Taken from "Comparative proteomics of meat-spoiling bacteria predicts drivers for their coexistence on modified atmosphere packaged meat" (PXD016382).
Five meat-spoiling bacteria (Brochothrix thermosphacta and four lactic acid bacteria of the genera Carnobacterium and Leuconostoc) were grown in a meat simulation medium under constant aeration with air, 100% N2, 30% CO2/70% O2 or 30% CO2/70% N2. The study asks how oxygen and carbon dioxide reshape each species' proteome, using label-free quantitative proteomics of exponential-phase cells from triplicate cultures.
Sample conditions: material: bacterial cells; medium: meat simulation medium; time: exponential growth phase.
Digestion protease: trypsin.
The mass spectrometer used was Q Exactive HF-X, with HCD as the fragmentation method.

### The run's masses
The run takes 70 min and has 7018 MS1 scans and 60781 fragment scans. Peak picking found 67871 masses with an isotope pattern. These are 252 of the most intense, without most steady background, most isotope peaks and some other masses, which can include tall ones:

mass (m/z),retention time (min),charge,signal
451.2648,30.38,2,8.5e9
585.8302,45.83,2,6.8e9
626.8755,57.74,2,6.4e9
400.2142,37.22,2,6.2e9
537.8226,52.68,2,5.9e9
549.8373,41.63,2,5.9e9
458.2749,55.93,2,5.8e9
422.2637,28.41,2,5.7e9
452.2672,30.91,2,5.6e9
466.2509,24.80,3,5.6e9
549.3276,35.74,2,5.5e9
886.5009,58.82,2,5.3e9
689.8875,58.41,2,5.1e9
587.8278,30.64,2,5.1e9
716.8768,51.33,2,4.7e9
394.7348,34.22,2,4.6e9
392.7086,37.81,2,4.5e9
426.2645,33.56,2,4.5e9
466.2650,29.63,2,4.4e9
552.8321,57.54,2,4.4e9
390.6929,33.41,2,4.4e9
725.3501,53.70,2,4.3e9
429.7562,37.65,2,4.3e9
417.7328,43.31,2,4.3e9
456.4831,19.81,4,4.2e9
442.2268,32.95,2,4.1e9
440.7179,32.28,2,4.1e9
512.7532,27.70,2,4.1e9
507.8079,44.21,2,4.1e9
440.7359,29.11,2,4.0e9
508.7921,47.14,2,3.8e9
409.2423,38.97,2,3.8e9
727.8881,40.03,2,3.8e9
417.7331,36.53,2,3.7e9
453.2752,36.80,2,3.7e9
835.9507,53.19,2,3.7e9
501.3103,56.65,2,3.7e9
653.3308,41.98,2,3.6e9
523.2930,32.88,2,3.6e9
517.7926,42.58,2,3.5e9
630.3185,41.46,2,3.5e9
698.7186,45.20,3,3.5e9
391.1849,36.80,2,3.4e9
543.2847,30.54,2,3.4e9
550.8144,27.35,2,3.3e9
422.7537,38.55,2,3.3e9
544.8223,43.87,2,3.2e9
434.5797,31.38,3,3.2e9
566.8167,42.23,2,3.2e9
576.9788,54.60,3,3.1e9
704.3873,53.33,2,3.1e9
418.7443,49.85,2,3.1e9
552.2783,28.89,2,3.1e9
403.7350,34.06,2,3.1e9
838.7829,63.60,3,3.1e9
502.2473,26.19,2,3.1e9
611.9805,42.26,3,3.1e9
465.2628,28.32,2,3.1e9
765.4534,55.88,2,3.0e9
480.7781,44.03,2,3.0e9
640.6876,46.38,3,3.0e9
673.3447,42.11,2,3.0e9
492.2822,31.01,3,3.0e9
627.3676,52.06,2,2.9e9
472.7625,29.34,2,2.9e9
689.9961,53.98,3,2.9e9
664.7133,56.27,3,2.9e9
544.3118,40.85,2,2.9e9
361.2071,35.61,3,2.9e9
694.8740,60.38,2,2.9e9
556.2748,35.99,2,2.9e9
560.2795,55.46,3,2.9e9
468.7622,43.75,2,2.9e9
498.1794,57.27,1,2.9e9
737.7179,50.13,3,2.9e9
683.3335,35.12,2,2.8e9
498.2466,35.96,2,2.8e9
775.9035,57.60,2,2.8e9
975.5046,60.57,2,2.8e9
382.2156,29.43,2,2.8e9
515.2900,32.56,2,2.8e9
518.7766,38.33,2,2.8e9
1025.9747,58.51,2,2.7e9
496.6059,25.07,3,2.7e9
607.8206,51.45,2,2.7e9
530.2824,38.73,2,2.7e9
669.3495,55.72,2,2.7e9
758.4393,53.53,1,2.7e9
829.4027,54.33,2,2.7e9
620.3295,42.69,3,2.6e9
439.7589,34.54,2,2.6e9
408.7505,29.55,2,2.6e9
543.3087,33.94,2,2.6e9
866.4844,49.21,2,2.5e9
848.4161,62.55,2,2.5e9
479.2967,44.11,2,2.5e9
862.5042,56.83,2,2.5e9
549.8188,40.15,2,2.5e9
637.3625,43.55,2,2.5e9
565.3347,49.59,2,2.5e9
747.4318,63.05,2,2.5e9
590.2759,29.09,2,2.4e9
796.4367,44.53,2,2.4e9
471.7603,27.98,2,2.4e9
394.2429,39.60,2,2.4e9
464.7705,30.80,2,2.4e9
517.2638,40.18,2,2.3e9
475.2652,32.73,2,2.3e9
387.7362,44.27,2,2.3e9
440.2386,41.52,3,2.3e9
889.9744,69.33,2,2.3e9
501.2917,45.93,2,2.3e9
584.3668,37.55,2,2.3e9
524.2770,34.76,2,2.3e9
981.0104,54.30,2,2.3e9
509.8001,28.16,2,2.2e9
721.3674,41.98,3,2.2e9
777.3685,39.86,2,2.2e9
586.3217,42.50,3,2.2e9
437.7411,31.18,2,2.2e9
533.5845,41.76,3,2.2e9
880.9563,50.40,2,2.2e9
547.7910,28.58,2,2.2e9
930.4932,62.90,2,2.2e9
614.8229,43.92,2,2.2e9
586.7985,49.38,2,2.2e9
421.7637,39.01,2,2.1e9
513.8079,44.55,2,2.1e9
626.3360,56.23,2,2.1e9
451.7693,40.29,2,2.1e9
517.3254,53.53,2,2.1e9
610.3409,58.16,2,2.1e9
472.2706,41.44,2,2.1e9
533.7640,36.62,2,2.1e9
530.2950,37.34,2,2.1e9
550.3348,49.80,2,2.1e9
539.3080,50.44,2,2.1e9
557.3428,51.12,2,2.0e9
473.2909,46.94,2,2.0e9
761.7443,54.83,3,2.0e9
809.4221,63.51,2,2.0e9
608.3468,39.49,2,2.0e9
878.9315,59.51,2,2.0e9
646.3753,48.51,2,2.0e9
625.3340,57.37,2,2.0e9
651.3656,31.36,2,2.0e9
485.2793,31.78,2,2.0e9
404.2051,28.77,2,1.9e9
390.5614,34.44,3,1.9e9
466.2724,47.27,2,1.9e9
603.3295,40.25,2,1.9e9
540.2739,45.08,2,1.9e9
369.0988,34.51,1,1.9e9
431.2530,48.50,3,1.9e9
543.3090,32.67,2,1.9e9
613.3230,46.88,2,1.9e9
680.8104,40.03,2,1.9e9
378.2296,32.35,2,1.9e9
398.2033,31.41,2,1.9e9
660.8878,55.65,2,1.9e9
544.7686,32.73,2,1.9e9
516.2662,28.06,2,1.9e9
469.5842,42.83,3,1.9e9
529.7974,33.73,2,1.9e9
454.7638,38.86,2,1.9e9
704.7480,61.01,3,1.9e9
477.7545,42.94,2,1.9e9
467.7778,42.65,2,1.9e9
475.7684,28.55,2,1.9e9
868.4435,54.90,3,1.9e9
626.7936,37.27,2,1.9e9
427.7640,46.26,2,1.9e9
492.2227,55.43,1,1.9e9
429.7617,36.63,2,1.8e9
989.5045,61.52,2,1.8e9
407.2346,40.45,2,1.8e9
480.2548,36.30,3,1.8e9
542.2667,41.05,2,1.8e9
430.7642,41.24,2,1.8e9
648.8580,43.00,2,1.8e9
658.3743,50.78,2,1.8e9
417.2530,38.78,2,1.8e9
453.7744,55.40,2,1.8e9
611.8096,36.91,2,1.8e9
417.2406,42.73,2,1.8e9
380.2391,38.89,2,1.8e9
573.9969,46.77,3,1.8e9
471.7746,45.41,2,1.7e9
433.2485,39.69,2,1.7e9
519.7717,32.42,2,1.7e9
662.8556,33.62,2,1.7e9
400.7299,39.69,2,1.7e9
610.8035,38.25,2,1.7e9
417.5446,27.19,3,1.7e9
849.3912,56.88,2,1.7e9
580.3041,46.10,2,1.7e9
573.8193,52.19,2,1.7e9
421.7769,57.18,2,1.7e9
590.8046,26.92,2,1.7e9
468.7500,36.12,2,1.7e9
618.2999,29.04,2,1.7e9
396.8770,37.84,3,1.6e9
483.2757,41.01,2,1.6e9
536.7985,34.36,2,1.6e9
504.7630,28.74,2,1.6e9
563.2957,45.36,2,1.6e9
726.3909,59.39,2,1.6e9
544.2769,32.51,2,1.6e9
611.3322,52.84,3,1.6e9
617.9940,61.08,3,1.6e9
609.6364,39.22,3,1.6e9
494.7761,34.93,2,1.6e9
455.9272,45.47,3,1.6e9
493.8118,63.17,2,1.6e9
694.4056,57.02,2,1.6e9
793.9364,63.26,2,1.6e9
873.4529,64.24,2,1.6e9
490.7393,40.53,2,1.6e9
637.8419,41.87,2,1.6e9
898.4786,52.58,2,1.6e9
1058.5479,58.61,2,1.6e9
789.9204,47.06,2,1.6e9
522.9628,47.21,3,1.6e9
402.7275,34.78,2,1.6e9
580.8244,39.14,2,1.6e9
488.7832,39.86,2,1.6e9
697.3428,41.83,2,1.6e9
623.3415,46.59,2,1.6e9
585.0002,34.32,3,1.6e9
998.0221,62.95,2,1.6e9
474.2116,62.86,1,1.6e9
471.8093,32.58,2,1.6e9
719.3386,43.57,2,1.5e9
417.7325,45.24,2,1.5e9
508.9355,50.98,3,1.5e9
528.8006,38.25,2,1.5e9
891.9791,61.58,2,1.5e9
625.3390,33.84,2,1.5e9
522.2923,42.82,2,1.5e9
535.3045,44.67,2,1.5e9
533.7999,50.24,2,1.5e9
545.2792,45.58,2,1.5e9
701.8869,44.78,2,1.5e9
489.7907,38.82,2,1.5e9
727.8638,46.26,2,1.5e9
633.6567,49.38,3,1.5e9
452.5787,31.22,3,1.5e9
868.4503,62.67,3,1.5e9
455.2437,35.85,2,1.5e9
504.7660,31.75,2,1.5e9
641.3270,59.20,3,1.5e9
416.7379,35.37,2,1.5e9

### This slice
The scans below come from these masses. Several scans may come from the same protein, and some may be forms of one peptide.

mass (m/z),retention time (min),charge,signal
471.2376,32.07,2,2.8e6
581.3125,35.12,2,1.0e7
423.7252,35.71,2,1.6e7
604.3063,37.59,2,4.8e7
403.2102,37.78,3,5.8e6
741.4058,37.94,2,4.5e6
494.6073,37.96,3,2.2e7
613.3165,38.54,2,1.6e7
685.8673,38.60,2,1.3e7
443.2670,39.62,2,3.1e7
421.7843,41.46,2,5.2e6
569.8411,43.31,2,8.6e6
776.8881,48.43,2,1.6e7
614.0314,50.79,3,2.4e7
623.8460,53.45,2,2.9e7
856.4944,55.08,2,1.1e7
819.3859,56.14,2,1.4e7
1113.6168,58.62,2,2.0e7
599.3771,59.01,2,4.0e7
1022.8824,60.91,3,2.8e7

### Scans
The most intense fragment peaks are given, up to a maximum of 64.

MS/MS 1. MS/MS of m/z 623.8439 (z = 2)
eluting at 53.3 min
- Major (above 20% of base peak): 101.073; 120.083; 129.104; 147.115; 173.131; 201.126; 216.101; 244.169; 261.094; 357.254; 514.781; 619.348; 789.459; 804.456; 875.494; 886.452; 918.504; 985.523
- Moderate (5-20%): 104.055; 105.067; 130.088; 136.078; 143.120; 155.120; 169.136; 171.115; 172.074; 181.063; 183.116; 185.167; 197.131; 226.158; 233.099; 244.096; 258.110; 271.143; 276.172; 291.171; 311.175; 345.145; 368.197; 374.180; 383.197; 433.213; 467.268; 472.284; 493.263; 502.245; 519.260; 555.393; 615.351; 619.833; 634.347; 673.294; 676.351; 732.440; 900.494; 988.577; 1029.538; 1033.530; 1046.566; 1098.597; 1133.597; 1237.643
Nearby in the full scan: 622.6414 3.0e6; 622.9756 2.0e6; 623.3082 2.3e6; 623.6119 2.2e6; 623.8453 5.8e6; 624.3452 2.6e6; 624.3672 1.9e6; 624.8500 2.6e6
Candidates, best first: {"LSQEGLFDLPK": "99%"}
Peak annotations:
  101.073 Q immonium
  120.083 F immonium
  129.104 y1-H2O
  130.088 y1-NH3
  143.120 int. GL-CO
  147.115 y1
  171.115 int. GL
  173.131 a2
  183.116 b2-H2O
  201.126 b2
  216.101 int. SQ
  226.158 y2-H2O
  244.169 y2
  258.110 int. QE
  311.175 b3-H2O
  345.145 int. SQE
  357.254 y3
  433.213 int. GLFD
  472.284 y4
  514.781 y9-H2O++
  619.348 y5
  732.440 y6
  789.459 y7
  900.494 y8-H2O
  918.504 y8
  1029.538 y9-NH3
  1046.566 y9
  1133.597 y10

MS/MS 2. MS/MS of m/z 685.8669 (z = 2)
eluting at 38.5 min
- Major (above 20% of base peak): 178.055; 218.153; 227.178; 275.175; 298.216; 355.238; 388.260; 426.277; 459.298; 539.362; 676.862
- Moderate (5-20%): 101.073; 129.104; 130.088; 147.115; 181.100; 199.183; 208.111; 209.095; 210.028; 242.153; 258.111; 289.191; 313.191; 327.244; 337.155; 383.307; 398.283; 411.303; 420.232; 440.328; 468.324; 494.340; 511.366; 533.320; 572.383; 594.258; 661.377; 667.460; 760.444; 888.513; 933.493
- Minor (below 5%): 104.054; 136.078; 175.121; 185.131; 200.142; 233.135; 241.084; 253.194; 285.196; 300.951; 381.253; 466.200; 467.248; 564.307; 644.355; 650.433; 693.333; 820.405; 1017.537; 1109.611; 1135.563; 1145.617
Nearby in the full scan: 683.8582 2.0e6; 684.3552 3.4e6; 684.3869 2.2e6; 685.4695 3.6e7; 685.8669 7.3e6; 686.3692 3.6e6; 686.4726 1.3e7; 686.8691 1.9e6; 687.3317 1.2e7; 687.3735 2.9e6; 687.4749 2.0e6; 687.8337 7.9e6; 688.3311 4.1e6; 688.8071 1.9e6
Candidates, best first: {"QPQEQVQLMAAK": "99%"}
Peak annotations:
  101.073 a1
  104.054 M immonium
  129.104 y1-H2O
  130.088 y1-NH3
  147.115 y1
  200.142 y2-H2O
  208.111 b2-H2O
  209.095 b2-NH3
  218.153 y2
  289.191 y3
  337.155 b3-NH3
  420.232 y4
  466.200 b4-NH3
  533.320 y5
  564.307 y10-H2O++
  594.258 b5-NH3
  644.355 y6-NH3
  661.377 y6
  676.862 prec-H2O++
  693.333 b6-NH3
  760.444 y7
  820.405 b7-H2O
  888.513 y8
  933.493 b8-H2O
  1135.563 b10-H2O
  1145.617 y10

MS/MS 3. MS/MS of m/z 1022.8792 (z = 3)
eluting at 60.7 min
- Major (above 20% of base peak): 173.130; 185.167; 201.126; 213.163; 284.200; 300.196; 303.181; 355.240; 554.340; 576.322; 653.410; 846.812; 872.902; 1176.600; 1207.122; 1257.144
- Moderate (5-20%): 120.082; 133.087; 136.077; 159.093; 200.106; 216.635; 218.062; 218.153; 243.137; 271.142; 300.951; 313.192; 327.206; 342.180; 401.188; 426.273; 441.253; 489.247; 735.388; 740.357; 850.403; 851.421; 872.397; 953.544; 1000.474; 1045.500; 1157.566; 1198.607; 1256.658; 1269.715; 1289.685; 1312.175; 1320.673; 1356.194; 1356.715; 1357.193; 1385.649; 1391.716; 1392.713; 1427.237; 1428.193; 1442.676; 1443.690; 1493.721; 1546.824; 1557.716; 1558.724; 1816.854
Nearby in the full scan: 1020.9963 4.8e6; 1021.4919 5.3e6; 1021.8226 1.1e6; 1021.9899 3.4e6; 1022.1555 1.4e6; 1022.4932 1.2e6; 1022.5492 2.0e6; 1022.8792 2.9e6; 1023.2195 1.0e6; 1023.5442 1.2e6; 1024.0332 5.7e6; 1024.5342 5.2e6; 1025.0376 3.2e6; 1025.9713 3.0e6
Candidates, best first: {"VIAAAQVPIISSVGHETDNTLVDFVADQR with an M+1 precursor": "90%"}
Peak annotations:
  120.082 F immonium
  173.130 int. IS-CO
  185.167 a2
  200.106 int. AQ
  201.126 int. IS
  213.163 b2
  271.142 int. AAQ
  284.200 b3
  303.181 y2
  327.206 int. IAAA
  342.180 int. AAAQ
  355.240 b4
  401.188 y3-NH3
  426.273 b5
  489.247 y4
  554.340 b6
  653.410 b7
  735.388 y6
  850.403 y7
  1045.500 y19++
  1198.607 y22-NH3++
  1207.122 y22++
  1256.658 y23++
  1312.175 y24-NH3++
  1320.673 y24++
  1356.194 y25++
  1391.716 y26++
  1392.713 y12
  1427.237 y27++
  1493.721 y13
  1816.854 y16

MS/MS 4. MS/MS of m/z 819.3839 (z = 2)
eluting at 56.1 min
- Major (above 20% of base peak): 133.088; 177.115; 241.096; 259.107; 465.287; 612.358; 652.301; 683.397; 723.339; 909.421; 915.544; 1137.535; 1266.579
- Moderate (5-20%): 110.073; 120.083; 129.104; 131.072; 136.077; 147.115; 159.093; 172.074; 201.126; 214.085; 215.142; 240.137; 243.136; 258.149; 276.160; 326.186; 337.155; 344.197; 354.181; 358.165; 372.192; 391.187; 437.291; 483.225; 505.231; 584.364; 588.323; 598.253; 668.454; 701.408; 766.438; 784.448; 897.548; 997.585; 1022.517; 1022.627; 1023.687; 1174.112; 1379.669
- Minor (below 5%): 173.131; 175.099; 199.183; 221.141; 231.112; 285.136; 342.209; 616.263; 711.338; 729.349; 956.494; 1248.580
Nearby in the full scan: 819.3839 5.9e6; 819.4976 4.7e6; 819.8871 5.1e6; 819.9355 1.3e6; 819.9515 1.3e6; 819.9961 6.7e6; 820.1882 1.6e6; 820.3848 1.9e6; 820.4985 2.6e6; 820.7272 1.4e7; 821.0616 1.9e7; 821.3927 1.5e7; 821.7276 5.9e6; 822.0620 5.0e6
Candidates, best first: {"GGGSIEDLWAFNDEK": "99%"}
Peak annotations:
  120.083 F immonium
  129.104 y1-H2O
  147.115 y1
  159.093 W immonium
  172.074 b3
  231.112 a4
  241.096 b4-H2O
  258.149 y2-H2O
  259.107 b4
  276.160 y2
  344.197 a5
  354.181 b5-H2O
  358.165 int. IED
  372.192 b5
  391.187 y3
  483.225 b6-H2O
  505.231 y4
  598.253 b7-H2O
  616.263 b7
  652.301 y5
  711.338 b8-H2O
  723.339 y6
  729.349 b8
  909.421 y7
  1137.535 y9
  1266.579 y10
  1379.669 y11

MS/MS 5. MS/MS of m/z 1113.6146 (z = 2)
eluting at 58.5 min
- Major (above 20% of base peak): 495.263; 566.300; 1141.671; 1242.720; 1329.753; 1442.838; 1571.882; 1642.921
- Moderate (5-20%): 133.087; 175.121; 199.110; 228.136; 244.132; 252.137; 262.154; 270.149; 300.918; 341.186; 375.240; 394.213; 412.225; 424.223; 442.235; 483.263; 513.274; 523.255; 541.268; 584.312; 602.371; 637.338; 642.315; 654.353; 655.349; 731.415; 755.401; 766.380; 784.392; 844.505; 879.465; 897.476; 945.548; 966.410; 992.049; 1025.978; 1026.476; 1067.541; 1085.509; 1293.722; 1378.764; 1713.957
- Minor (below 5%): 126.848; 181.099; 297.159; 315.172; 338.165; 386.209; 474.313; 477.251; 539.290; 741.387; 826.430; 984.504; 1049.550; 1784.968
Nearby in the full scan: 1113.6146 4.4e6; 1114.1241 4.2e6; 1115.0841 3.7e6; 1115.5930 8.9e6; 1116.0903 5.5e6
Candidates, best first: {"AATPTAAAELSTPVTLEQVISR": "99%"}
Peak annotations:
  175.121 y1
  181.099 int. TP-H2O
  199.110 int. TP
  228.136 int. QV
  244.132 b3
  252.137 int. ATP-H2O
  262.154 y2
  270.149 int. ATP
  315.172 int. TAAA
  341.186 b4
  375.240 y3
  412.225 int. PTAAA
  424.223 b5-H2O
  442.235 b5
  474.313 y4
  495.263 b6-H2O
  513.274 b6
  541.268 int. PTAAAE
  566.300 b7-H2O
  584.312 b7
  602.371 y5
  637.338 b8-H2O
  655.349 b8
  731.415 y6
  766.380 b9-H2O
  784.392 b9
  844.505 y7
  879.465 b10-H2O
  897.476 b10
  945.548 y8
  984.504 b11
  992.049 y19++
  1067.541 b12-H2O
  1141.671 y10
  1242.720 y11
  1329.753 y12
  1442.838 y13
  1571.882 y14
  1642.921 y15
  1713.957 y16

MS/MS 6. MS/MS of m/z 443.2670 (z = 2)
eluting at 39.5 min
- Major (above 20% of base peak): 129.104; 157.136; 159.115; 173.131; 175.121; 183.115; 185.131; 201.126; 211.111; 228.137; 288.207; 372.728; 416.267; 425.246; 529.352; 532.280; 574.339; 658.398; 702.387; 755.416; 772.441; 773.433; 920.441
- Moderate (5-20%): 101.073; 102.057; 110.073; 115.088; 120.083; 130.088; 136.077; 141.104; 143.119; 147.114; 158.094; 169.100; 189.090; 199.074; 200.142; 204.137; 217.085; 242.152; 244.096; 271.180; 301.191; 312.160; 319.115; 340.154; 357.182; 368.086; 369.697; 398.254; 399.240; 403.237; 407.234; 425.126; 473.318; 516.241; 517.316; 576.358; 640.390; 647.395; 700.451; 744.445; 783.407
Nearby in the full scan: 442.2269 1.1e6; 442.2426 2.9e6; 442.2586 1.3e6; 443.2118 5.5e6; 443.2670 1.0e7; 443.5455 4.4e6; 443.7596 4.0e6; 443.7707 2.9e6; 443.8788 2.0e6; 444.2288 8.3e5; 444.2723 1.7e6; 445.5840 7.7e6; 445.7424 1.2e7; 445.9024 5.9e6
Candidates, best first: {"LNELQIR": "99%"}
Peak annotations:
  101.073 Q immonium
  102.057 E immonium
  158.094 y1-NH3
  175.121 y1
  200.142 a2
  211.111 b2-NH3
  228.137 b2
  271.180 y2-NH3
  288.207 y2
  340.154 b3-NH3
  357.182 b3
  398.254 y3-H2O
  399.240 y3-NH3
  416.267 y3
  529.352 y4
  640.390 y5-H2O
  658.398 y5
  755.416 y6-NH3
  772.441 y6

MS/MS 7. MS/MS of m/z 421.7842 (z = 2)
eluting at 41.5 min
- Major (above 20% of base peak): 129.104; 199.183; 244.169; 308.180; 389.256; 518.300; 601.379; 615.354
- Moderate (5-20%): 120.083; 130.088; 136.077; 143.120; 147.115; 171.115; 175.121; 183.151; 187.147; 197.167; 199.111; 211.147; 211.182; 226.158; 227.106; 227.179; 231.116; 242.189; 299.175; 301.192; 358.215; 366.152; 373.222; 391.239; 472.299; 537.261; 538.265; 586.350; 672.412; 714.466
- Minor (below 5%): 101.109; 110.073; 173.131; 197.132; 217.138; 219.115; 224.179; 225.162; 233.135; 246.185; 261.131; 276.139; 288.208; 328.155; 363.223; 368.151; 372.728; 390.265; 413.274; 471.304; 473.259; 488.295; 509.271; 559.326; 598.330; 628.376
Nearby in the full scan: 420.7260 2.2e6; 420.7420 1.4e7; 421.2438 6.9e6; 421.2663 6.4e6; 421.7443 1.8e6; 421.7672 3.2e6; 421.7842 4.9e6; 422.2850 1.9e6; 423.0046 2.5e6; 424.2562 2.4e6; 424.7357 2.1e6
Candidates, best first: {"KLPIFPK": "98%"}
Peak annotations:
  101.109 a1
  120.083 F immonium
  129.104 y1-H2O
  130.088 y1-NH3
  147.115 y1
  224.179 b2-H2O
  225.162 b2-NH3
  226.158 y2-H2O
  242.189 b2
  244.169 y2
  301.192 y5++
  358.215 int. PIF
  391.239 y3
  413.274 prec-NH3++
  471.304 int. LPIF
  601.379 y5
  714.466 y6

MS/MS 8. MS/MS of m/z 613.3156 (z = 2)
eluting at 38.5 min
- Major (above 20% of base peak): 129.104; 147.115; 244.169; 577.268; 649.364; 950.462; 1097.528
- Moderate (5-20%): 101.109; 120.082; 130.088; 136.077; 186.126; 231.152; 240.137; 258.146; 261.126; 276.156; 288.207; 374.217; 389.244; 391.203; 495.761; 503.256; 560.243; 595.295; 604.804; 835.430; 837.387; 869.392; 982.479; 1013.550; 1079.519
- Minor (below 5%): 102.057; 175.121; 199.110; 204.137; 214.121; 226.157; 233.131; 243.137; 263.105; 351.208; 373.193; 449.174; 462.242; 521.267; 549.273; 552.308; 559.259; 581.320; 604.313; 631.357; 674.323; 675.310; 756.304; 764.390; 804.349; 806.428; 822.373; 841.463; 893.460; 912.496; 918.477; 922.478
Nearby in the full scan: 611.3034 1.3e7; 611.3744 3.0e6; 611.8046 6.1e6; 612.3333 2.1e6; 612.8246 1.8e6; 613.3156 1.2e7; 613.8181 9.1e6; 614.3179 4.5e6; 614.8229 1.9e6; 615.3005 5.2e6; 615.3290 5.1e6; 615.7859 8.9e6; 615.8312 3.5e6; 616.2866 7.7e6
Candidates, best first: {"KFDADPYLEK": "99%"}
Peak annotations:
  101.109 a1
  102.057 E immonium
  120.082 F immonium
  129.104 y1-H2O
  130.088 y1-NH3
  136.077 Y immonium
  147.115 y1
  233.131 int. PY-CO
  243.137 int. LE
  258.146 y2-H2O
  261.126 int. PY
  263.105 int. FD
  276.156 y2
  373.193 b3-H2O
  389.244 y3
  391.203 b3
  449.174 int. FDAD
  462.242 b4
  503.256 int. PYLE
  549.273 y9++
  552.308 y4
  559.259 b5-H2O
  560.243 b5-NH3
  577.268 b5
  604.313 prec-H2O++
  604.804 prec-NH3++
  631.357 y5-H2O
  649.364 y5
  674.323 b6
  764.390 y6
  835.430 y7
  837.387 b7
  1079.519 b9
  1097.528 y9

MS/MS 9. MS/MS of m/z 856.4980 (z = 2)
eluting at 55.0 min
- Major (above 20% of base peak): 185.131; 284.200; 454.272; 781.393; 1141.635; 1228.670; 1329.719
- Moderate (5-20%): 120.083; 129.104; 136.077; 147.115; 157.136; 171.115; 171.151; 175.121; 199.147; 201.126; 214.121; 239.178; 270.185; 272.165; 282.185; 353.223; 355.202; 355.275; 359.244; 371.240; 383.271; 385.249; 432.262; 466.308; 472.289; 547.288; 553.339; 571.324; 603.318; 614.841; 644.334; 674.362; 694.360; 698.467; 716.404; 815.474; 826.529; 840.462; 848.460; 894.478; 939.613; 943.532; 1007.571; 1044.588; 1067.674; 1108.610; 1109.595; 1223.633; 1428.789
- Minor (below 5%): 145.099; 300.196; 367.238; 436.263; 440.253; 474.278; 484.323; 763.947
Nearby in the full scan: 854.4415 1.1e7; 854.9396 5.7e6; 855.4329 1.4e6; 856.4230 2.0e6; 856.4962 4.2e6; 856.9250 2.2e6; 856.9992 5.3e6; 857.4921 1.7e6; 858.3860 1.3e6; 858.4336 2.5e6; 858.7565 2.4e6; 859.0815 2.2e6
Candidates, best first: {"IAVVTSPTGAVIEDIAR": "99%"}
Peak annotations:
  157.136 a2
  171.115 int. AV
  171.151 int. VV-CO
  175.121 y1
  185.131 b2
  199.147 int. VV
  201.126 int. VT
  270.185 int. AVV
  282.185 int. VVT-H2O
  284.200 b3
  300.196 int. VVT
  355.275 a4
  359.244 y3
  383.271 b4
  466.308 b5-H2O
  474.278 y4
  484.323 b5
  553.339 b6-H2O
  571.324 y11++
  603.318 y5
  614.841 y12++
  716.404 y6
  815.474 y7
  943.532 y9
  1044.588 y10
  1141.635 y11
  1228.670 y12
  1329.719 y13
  1428.789 y14

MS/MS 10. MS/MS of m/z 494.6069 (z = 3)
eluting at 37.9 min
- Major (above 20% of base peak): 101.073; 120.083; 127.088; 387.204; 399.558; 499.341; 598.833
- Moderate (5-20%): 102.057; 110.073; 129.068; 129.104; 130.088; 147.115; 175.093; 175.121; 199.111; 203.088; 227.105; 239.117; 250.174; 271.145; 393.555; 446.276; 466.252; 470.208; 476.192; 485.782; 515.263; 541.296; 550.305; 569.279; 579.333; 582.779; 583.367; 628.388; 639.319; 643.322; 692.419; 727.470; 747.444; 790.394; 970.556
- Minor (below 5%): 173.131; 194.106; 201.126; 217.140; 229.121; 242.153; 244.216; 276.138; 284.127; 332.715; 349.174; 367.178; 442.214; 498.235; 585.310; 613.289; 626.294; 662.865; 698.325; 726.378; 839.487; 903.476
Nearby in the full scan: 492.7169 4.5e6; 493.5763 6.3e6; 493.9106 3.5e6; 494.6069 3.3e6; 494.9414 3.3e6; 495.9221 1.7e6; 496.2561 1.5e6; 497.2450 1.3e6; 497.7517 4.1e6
Candidates, best first: {"VTQHIIFQQPDR": "99%"}
Peak annotations:
  101.073 Q immonium
  110.073 H immonium
  120.083 F immonium
  173.131 a2
  175.121 y1
  194.106 y3++
  201.126 b2
  367.178 int. TQH
  387.204 y3
  466.252 b4
  498.235 y4-NH3
  515.263 y4
  579.333 b5
  626.294 y5-NH3
  643.322 y5
  692.419 b6
  790.394 y6
  839.487 b7
  903.476 y7

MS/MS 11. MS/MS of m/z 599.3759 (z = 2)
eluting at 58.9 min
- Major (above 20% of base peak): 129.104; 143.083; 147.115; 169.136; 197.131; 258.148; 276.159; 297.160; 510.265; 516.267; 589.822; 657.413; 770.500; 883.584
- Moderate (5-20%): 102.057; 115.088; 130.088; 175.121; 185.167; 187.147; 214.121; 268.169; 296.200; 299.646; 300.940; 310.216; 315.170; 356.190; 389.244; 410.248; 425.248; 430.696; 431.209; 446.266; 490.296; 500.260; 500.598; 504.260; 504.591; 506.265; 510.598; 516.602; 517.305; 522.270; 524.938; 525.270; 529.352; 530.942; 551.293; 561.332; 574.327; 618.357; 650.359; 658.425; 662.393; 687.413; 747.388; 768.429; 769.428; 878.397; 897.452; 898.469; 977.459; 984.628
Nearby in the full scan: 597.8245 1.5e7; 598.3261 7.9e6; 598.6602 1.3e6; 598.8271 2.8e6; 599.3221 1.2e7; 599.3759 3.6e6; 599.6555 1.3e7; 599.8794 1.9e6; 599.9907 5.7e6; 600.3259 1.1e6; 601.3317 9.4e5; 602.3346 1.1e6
Candidates, best first: {"AAATIIQQILR": "99%"}
Peak annotations:
  115.088 a2
  143.083 b2
  175.121 y1
  214.121 b3
  297.160 b4-H2O
  315.170 b4
  410.248 b5-H2O
  529.352 y4
  657.413 y5
  770.500 y6
  883.584 y7
  984.628 y8

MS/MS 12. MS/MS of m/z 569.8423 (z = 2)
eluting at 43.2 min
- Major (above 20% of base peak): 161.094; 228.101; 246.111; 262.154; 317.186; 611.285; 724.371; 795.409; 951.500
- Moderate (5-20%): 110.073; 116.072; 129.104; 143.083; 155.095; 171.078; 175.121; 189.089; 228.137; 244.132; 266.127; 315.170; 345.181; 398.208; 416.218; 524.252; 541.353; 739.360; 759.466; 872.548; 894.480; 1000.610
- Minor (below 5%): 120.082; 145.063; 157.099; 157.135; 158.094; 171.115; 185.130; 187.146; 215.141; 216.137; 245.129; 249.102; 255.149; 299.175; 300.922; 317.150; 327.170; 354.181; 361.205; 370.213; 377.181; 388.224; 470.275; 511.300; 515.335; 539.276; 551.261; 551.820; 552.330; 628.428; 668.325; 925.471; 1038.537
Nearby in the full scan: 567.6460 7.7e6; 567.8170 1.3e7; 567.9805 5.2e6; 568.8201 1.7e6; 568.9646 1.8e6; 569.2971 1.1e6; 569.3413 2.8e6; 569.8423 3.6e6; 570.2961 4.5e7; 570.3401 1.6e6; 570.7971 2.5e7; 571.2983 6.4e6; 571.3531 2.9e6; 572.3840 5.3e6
Candidates, best first: {"HQLMILVQR with an M+1 precursor": "85%", "something unlisted": "15%"}
Peak annotations:
  110.073 H immonium
  158.094 y1-NH3
  175.121 y1
  249.102 b2-NH3
  266.127 b2
  361.205 b3-H2O
  515.335 y4
  628.428 y5
  759.466 y6
  872.548 y7
  1000.610 y8

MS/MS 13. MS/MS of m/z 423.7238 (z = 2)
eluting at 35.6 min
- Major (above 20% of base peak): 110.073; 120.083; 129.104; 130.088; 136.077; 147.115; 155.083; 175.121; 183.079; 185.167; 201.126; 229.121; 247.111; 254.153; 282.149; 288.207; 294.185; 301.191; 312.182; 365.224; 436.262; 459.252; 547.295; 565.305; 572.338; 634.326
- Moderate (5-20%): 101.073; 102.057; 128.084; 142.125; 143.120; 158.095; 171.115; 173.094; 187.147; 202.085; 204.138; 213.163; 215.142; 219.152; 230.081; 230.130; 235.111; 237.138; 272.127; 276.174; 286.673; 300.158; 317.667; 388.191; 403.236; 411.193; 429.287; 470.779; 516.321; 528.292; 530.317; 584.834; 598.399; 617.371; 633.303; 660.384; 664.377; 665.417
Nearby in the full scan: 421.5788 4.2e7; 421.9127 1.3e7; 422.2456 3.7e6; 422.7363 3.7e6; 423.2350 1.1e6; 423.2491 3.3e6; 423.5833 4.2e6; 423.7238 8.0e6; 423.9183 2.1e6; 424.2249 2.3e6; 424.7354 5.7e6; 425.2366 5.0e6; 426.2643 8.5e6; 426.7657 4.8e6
Candidates, best first: {"NDTIDLR": "90%"}
Peak annotations:
  158.095 y1-NH3
  175.121 y1
  202.085 a2
  230.081 b2
  288.207 y2
  403.236 y3
  516.321 y4
  617.371 y5

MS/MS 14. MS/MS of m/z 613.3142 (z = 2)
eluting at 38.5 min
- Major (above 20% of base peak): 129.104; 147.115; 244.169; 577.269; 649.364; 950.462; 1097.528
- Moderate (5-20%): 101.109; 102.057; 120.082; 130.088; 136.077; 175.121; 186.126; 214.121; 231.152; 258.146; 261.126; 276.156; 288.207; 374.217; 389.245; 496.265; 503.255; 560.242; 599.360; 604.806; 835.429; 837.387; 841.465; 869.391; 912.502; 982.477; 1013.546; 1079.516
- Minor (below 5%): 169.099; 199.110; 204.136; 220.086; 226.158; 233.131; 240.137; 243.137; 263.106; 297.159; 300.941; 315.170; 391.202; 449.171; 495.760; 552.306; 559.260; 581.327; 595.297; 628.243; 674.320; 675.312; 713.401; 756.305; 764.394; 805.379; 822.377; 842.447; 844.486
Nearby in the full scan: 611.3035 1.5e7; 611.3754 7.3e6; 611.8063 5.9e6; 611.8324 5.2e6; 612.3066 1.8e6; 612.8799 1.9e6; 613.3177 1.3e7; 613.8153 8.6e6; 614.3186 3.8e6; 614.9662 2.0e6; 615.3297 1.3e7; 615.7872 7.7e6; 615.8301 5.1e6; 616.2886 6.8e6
The same precursor as scan 8 and at about the same time. The peaks in common include that scan's y1, y2, y3, y4, y5, y6, y7 and y9.
Candidates, best first: {"KFDADPYLEK": "99%"}
Peak annotations:
  101.109 a1
  102.057 E immonium
  120.082 F immonium
  129.104 y1-H2O
  130.088 y1-NH3
  136.077 Y immonium
  147.115 y1
  233.131 int. PY-CO
  243.137 int. LE
  258.146 y2-H2O
  261.126 int. PY
  263.106 int. FD
  276.156 y2
  389.245 y3
  391.202 b3
  449.171 int. FDAD
  503.255 int. PYLE
  552.306 y4
  559.260 b5-H2O
  560.242 b5-NH3
  577.269 b5
  604.806 prec-NH3++
  649.364 y5
  674.320 b6
  764.394 y6
  835.429 y7
  837.387 b7
  950.462 b8
  1079.516 b9
  1097.528 y9

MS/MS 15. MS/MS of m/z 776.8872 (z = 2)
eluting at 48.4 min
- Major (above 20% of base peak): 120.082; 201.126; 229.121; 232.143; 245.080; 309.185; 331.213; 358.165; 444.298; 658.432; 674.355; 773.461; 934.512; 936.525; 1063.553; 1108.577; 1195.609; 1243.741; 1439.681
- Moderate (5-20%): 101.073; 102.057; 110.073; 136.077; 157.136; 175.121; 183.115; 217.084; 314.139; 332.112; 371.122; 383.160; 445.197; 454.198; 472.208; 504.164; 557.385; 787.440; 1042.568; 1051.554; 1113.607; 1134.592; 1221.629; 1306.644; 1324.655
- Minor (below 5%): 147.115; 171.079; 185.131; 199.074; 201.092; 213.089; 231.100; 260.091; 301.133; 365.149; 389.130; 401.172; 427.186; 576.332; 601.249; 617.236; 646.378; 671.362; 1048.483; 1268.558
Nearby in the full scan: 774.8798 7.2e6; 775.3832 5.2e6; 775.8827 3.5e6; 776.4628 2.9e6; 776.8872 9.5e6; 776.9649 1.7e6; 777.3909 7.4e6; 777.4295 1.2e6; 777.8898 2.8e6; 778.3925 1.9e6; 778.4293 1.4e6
Candidates, best first: {"IDESGDYDTLIVGR": "99%"}
Peak annotations:
  102.057 E immonium
  136.077 Y immonium
  175.121 y1
  199.074 int. ES-H2O
  201.126 a2
  217.084 int. ES
  229.121 b2
  232.143 y2
  245.080 int. DE
  260.091 int. SGD
  331.213 y3
  332.112 int. DES
  358.165 b3
  427.186 b4-H2O
  444.298 y4
  445.197 b4
  557.385 y5
  658.432 y6
  773.461 y7
  936.525 y8
  1051.554 y9
  1108.577 y10
  1195.609 y11
  1306.644 y12-H2O
  1324.655 y12
  1439.681 y13

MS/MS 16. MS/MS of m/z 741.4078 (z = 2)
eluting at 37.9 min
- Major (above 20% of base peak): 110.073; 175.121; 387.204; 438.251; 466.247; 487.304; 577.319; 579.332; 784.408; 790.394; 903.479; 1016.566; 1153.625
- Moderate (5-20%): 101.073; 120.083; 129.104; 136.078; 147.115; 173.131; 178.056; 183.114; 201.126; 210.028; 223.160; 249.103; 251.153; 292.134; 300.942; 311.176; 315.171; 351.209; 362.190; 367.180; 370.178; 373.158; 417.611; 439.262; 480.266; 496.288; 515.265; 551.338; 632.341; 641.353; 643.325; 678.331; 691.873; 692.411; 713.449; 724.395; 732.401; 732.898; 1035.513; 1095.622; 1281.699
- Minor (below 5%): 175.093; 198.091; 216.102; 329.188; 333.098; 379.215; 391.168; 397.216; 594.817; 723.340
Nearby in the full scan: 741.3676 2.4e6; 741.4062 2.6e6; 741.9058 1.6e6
Same neutral mass as scan 10, at another charge and at about the same time. Shared peaks include scan 10's b4, b5, y1, y3, y4, y5, y6 and y7.
Candidates, best first: {"VTQHIIFQQPDR": "99%"}
Peak annotations:
  101.073 Q immonium
  110.073 H immonium
  120.083 F immonium
  173.131 a2
  175.121 y1
  183.114 b2-H2O
  201.126 b2
  223.160 int. HI-CO
  251.153 int. HI
  311.176 b3-H2O
  329.188 b3
  367.180 int. TQH
  370.178 y3-NH3
  379.215 int. QHI
  387.204 y3
  438.251 a4
  466.247 b4
  480.266 int. TQHI
  515.265 y4
  551.338 a5
  577.319 y9++
  579.332 b5
  632.341 y10-H2O++
  641.353 y10++
  643.325 y5
  691.873 y11++
  732.401 prec-H2O++
  732.898 prec-NH3++
  790.394 y6
  903.479 y7
  1016.566 y8
  1153.625 y9

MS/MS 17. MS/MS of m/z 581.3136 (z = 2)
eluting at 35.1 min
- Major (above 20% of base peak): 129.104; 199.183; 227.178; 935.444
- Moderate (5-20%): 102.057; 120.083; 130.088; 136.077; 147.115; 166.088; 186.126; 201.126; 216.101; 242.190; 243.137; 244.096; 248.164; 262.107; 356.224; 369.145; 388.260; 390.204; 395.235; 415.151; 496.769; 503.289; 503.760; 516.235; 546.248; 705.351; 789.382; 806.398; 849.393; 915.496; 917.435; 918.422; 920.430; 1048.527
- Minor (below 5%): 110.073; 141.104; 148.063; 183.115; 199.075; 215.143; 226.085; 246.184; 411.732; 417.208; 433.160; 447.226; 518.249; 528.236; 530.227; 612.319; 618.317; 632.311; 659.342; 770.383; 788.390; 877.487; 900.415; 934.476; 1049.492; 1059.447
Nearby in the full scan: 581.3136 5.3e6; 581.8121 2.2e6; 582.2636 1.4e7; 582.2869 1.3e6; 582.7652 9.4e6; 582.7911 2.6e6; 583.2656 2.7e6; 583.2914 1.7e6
Candidates, best first: {"IIETSDLKNE": "99%"}
Peak annotations:
  102.057 E immonium
  148.063 y1
  199.183 a2
  215.143 int. IE-CO
  227.178 b2
  242.190 int. LK
  243.137 int. IE
  244.096 y2-H2O
  262.107 y2
  356.224 b3
  390.204 y3
  433.160 int. ETSD
  503.289 y4
  618.317 y5
  705.351 y6
  788.390 y7-H2O
  806.398 y7
  917.435 y8-H2O
  918.422 y8-NH3
  935.444 y8
  1048.527 y9

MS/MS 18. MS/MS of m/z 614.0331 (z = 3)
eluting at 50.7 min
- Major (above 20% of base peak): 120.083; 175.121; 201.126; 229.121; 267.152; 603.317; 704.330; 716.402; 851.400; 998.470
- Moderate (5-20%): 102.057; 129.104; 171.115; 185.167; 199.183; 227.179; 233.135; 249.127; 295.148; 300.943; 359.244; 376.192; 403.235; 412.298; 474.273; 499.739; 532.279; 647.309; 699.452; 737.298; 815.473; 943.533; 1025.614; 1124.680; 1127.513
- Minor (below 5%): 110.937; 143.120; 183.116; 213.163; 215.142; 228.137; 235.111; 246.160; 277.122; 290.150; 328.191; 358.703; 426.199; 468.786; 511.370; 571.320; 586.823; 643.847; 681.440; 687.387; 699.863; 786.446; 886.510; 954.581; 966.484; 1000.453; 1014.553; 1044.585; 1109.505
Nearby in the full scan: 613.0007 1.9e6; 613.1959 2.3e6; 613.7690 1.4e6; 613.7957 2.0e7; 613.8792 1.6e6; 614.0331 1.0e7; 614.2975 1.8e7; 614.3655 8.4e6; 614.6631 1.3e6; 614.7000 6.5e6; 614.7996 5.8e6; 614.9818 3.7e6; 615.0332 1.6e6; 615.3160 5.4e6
Against scan 9, the neutral mass is about 128.10 Da heavier. Recurring here: that scan's y3, y4, y5, y6, y7, y9, y10 and y11++. Moved by the same mass: that scan's b3 to 412.298 (b4 here), b4 to 511.370 (b5 here).
Candidates, best first: {"KIAVVTSPTGAVIEDIAR": "99%"}
Peak annotations:
  102.057 E immonium
  175.121 y1
  228.137 int. GAV
  246.160 y2
  358.703 y6++
  359.244 y3
  412.298 b4
  468.786 b10-H2O++
  474.273 y4
  511.370 b5
  571.320 y11++
  603.317 y5
  681.440 b7-H2O
  699.452 b7
  716.402 y6
  815.473 y7
  886.510 y8
  943.533 y9
  954.581 b10
  1025.614 b11
  1044.585 y10
  1124.680 b12
Further peaks fit a co-eluting peptide: VEFFGDEIDR, 2+, precursor 613.80. Ions: b2 229.121, y2 290.150, b3 376.192, y3 403.235, y4 532.279, y5 647.309, y6 704.330, y7 851.400, y8 998.470, y9 1127.513

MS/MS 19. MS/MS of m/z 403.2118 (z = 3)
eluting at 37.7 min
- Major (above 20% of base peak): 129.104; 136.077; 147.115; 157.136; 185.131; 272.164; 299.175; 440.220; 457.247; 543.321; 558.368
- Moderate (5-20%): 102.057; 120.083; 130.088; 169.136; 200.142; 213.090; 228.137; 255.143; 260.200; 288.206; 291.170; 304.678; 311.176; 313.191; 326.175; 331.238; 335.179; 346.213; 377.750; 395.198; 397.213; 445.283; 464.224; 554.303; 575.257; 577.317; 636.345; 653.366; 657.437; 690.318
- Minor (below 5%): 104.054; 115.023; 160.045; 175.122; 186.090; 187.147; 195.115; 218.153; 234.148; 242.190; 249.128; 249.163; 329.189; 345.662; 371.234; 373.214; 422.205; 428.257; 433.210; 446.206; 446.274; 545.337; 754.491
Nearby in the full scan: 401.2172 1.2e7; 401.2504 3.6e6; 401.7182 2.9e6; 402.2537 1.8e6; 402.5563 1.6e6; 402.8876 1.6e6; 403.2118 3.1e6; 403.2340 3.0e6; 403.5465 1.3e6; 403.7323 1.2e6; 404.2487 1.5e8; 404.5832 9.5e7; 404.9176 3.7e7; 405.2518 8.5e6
Candidates, best first: {"LKFEPEEGMK": "90%"}
Peak annotations:
  102.057 E immonium
  104.054 M immonium
  120.083 F immonium
  129.104 y1-H2O
  130.088 y1-NH3
  147.115 y1
  242.190 b2
  299.175 b5-H2O++
  335.179 y3
  345.662 y6++
  397.213 prec-H2O+++
  464.224 y4
  575.257 y5-H2O
  690.318 y6

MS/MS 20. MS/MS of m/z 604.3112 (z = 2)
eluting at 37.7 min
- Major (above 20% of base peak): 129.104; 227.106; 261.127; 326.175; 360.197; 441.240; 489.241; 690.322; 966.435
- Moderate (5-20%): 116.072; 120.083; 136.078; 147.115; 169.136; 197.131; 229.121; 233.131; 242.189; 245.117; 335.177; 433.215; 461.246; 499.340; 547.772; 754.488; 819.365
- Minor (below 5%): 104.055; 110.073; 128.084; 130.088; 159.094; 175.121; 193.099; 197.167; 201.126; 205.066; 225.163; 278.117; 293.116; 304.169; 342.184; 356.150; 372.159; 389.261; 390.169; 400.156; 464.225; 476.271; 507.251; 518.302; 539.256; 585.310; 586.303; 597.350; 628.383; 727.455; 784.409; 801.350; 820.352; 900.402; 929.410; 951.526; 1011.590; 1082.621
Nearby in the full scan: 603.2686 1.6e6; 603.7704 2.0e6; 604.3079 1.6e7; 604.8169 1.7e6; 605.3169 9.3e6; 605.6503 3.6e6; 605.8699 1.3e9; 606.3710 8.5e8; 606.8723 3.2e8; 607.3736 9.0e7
The same neutral mass as scan 19, in a different charge state and at about the same time. Shared peaks include scan 19's b2, y1, y3, y4 and y6.
Candidates, best first: {"LKFEPEEGMK": "99%"}
Peak annotations:
  104.055 M immonium
  120.083 F immonium
  129.104 y1-H2O
  130.088 y1-NH3
  147.115 y1
  225.163 b2-NH3
  242.189 b2
  261.127 y2-NH3
  335.177 y3
  356.150 int. EPE
  389.261 b3
  464.225 y4
  518.302 b4
  539.256 y9-NH3++
  547.772 y9++
  597.350 b5-H2O
  690.322 y6
  801.350 y7-H2O
  819.365 y7
  966.435 y8

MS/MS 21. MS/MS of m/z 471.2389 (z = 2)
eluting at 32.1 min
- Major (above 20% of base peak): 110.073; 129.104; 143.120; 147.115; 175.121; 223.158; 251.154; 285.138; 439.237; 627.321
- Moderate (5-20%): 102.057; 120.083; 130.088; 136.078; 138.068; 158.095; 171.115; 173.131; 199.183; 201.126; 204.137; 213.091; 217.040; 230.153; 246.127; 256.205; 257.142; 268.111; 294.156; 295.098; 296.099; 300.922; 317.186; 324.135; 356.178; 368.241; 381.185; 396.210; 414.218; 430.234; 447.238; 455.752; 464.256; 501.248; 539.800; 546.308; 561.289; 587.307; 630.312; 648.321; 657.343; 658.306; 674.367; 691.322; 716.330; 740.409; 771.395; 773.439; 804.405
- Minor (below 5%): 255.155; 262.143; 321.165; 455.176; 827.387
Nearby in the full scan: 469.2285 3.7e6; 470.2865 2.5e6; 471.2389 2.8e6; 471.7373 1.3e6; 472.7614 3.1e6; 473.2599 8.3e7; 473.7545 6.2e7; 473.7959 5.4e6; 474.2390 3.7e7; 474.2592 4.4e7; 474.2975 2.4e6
Candidates, best first: {"HLYFSM[Oxidation]K": "99%"}
Peak annotations:
  110.073 H immonium
  120.083 F immonium
  129.104 y1-H2O
  130.088 y1-NH3
  136.078 Y immonium
  147.115 y1
  223.158 a2
  230.153 y2-CH4SO
  251.154 b2
  294.156 y2
  317.186 y3-CH4SO
  381.185 y3
  396.210 b3-H2O
  414.218 b3
  439.237 prec-CH4SO++
  464.256 y4-CH4SO
  561.289 b4
  627.321 y5-CH4SO
  630.312 b5-H2O
  648.321 b5
  691.322 y5
  740.409 y6-CH4SO
  804.405 y6

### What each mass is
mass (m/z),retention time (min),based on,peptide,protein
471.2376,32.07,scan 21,HLYFSM[Oxidation]K,xseA
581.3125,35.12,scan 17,IIETSDLKNE,xseA
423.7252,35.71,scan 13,NDTIDLR,xseA
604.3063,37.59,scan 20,LKFEPEEGMK,xseA
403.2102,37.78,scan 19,LKFEPEEGMK,xseA
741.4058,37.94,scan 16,VTQHIIFQQPDR,xseA
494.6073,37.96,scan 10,VTQHIIFQQPDR,xseA
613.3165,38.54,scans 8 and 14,KFDADPYLEK,xseA
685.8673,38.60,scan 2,QPQEQVQLMAAK,xseA
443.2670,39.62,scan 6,LNELQIR,xseA
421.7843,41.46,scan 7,KLPIFPK,xseA
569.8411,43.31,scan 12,HQLMILVQR with an M+1 precursor,xseA
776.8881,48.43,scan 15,IDESGDYDTLIVGR,xseA
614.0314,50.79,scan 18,KIAVVTSPTGAVIEDIAR,xseA
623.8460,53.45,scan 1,LSQEGLFDLPK,xseA
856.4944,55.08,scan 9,IAVVTSPTGAVIEDIAR,xseA
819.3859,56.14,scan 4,GGGSIEDLWAFNDEK,xseA
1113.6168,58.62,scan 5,AATPTAAAELSTPVTLEQVISR,xseA
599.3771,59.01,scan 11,AAATIIQQILR,a variant or close relative of xseA
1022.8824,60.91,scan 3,VIAAAQVPIISSVGHETDNTLVDFVADQR with an M+1 precursor,xseA

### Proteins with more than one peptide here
- Scans 1, 2, 3, 4, 5, 6, 7, 8, 9, 10, 11, 12, 13, 14, 15, 16, 17, 18, 19, 20 and 21: 18 peptides of Exodeoxyribonuclease 7 large subunit (xseA, A0AB35FZW7) or of its close relatives.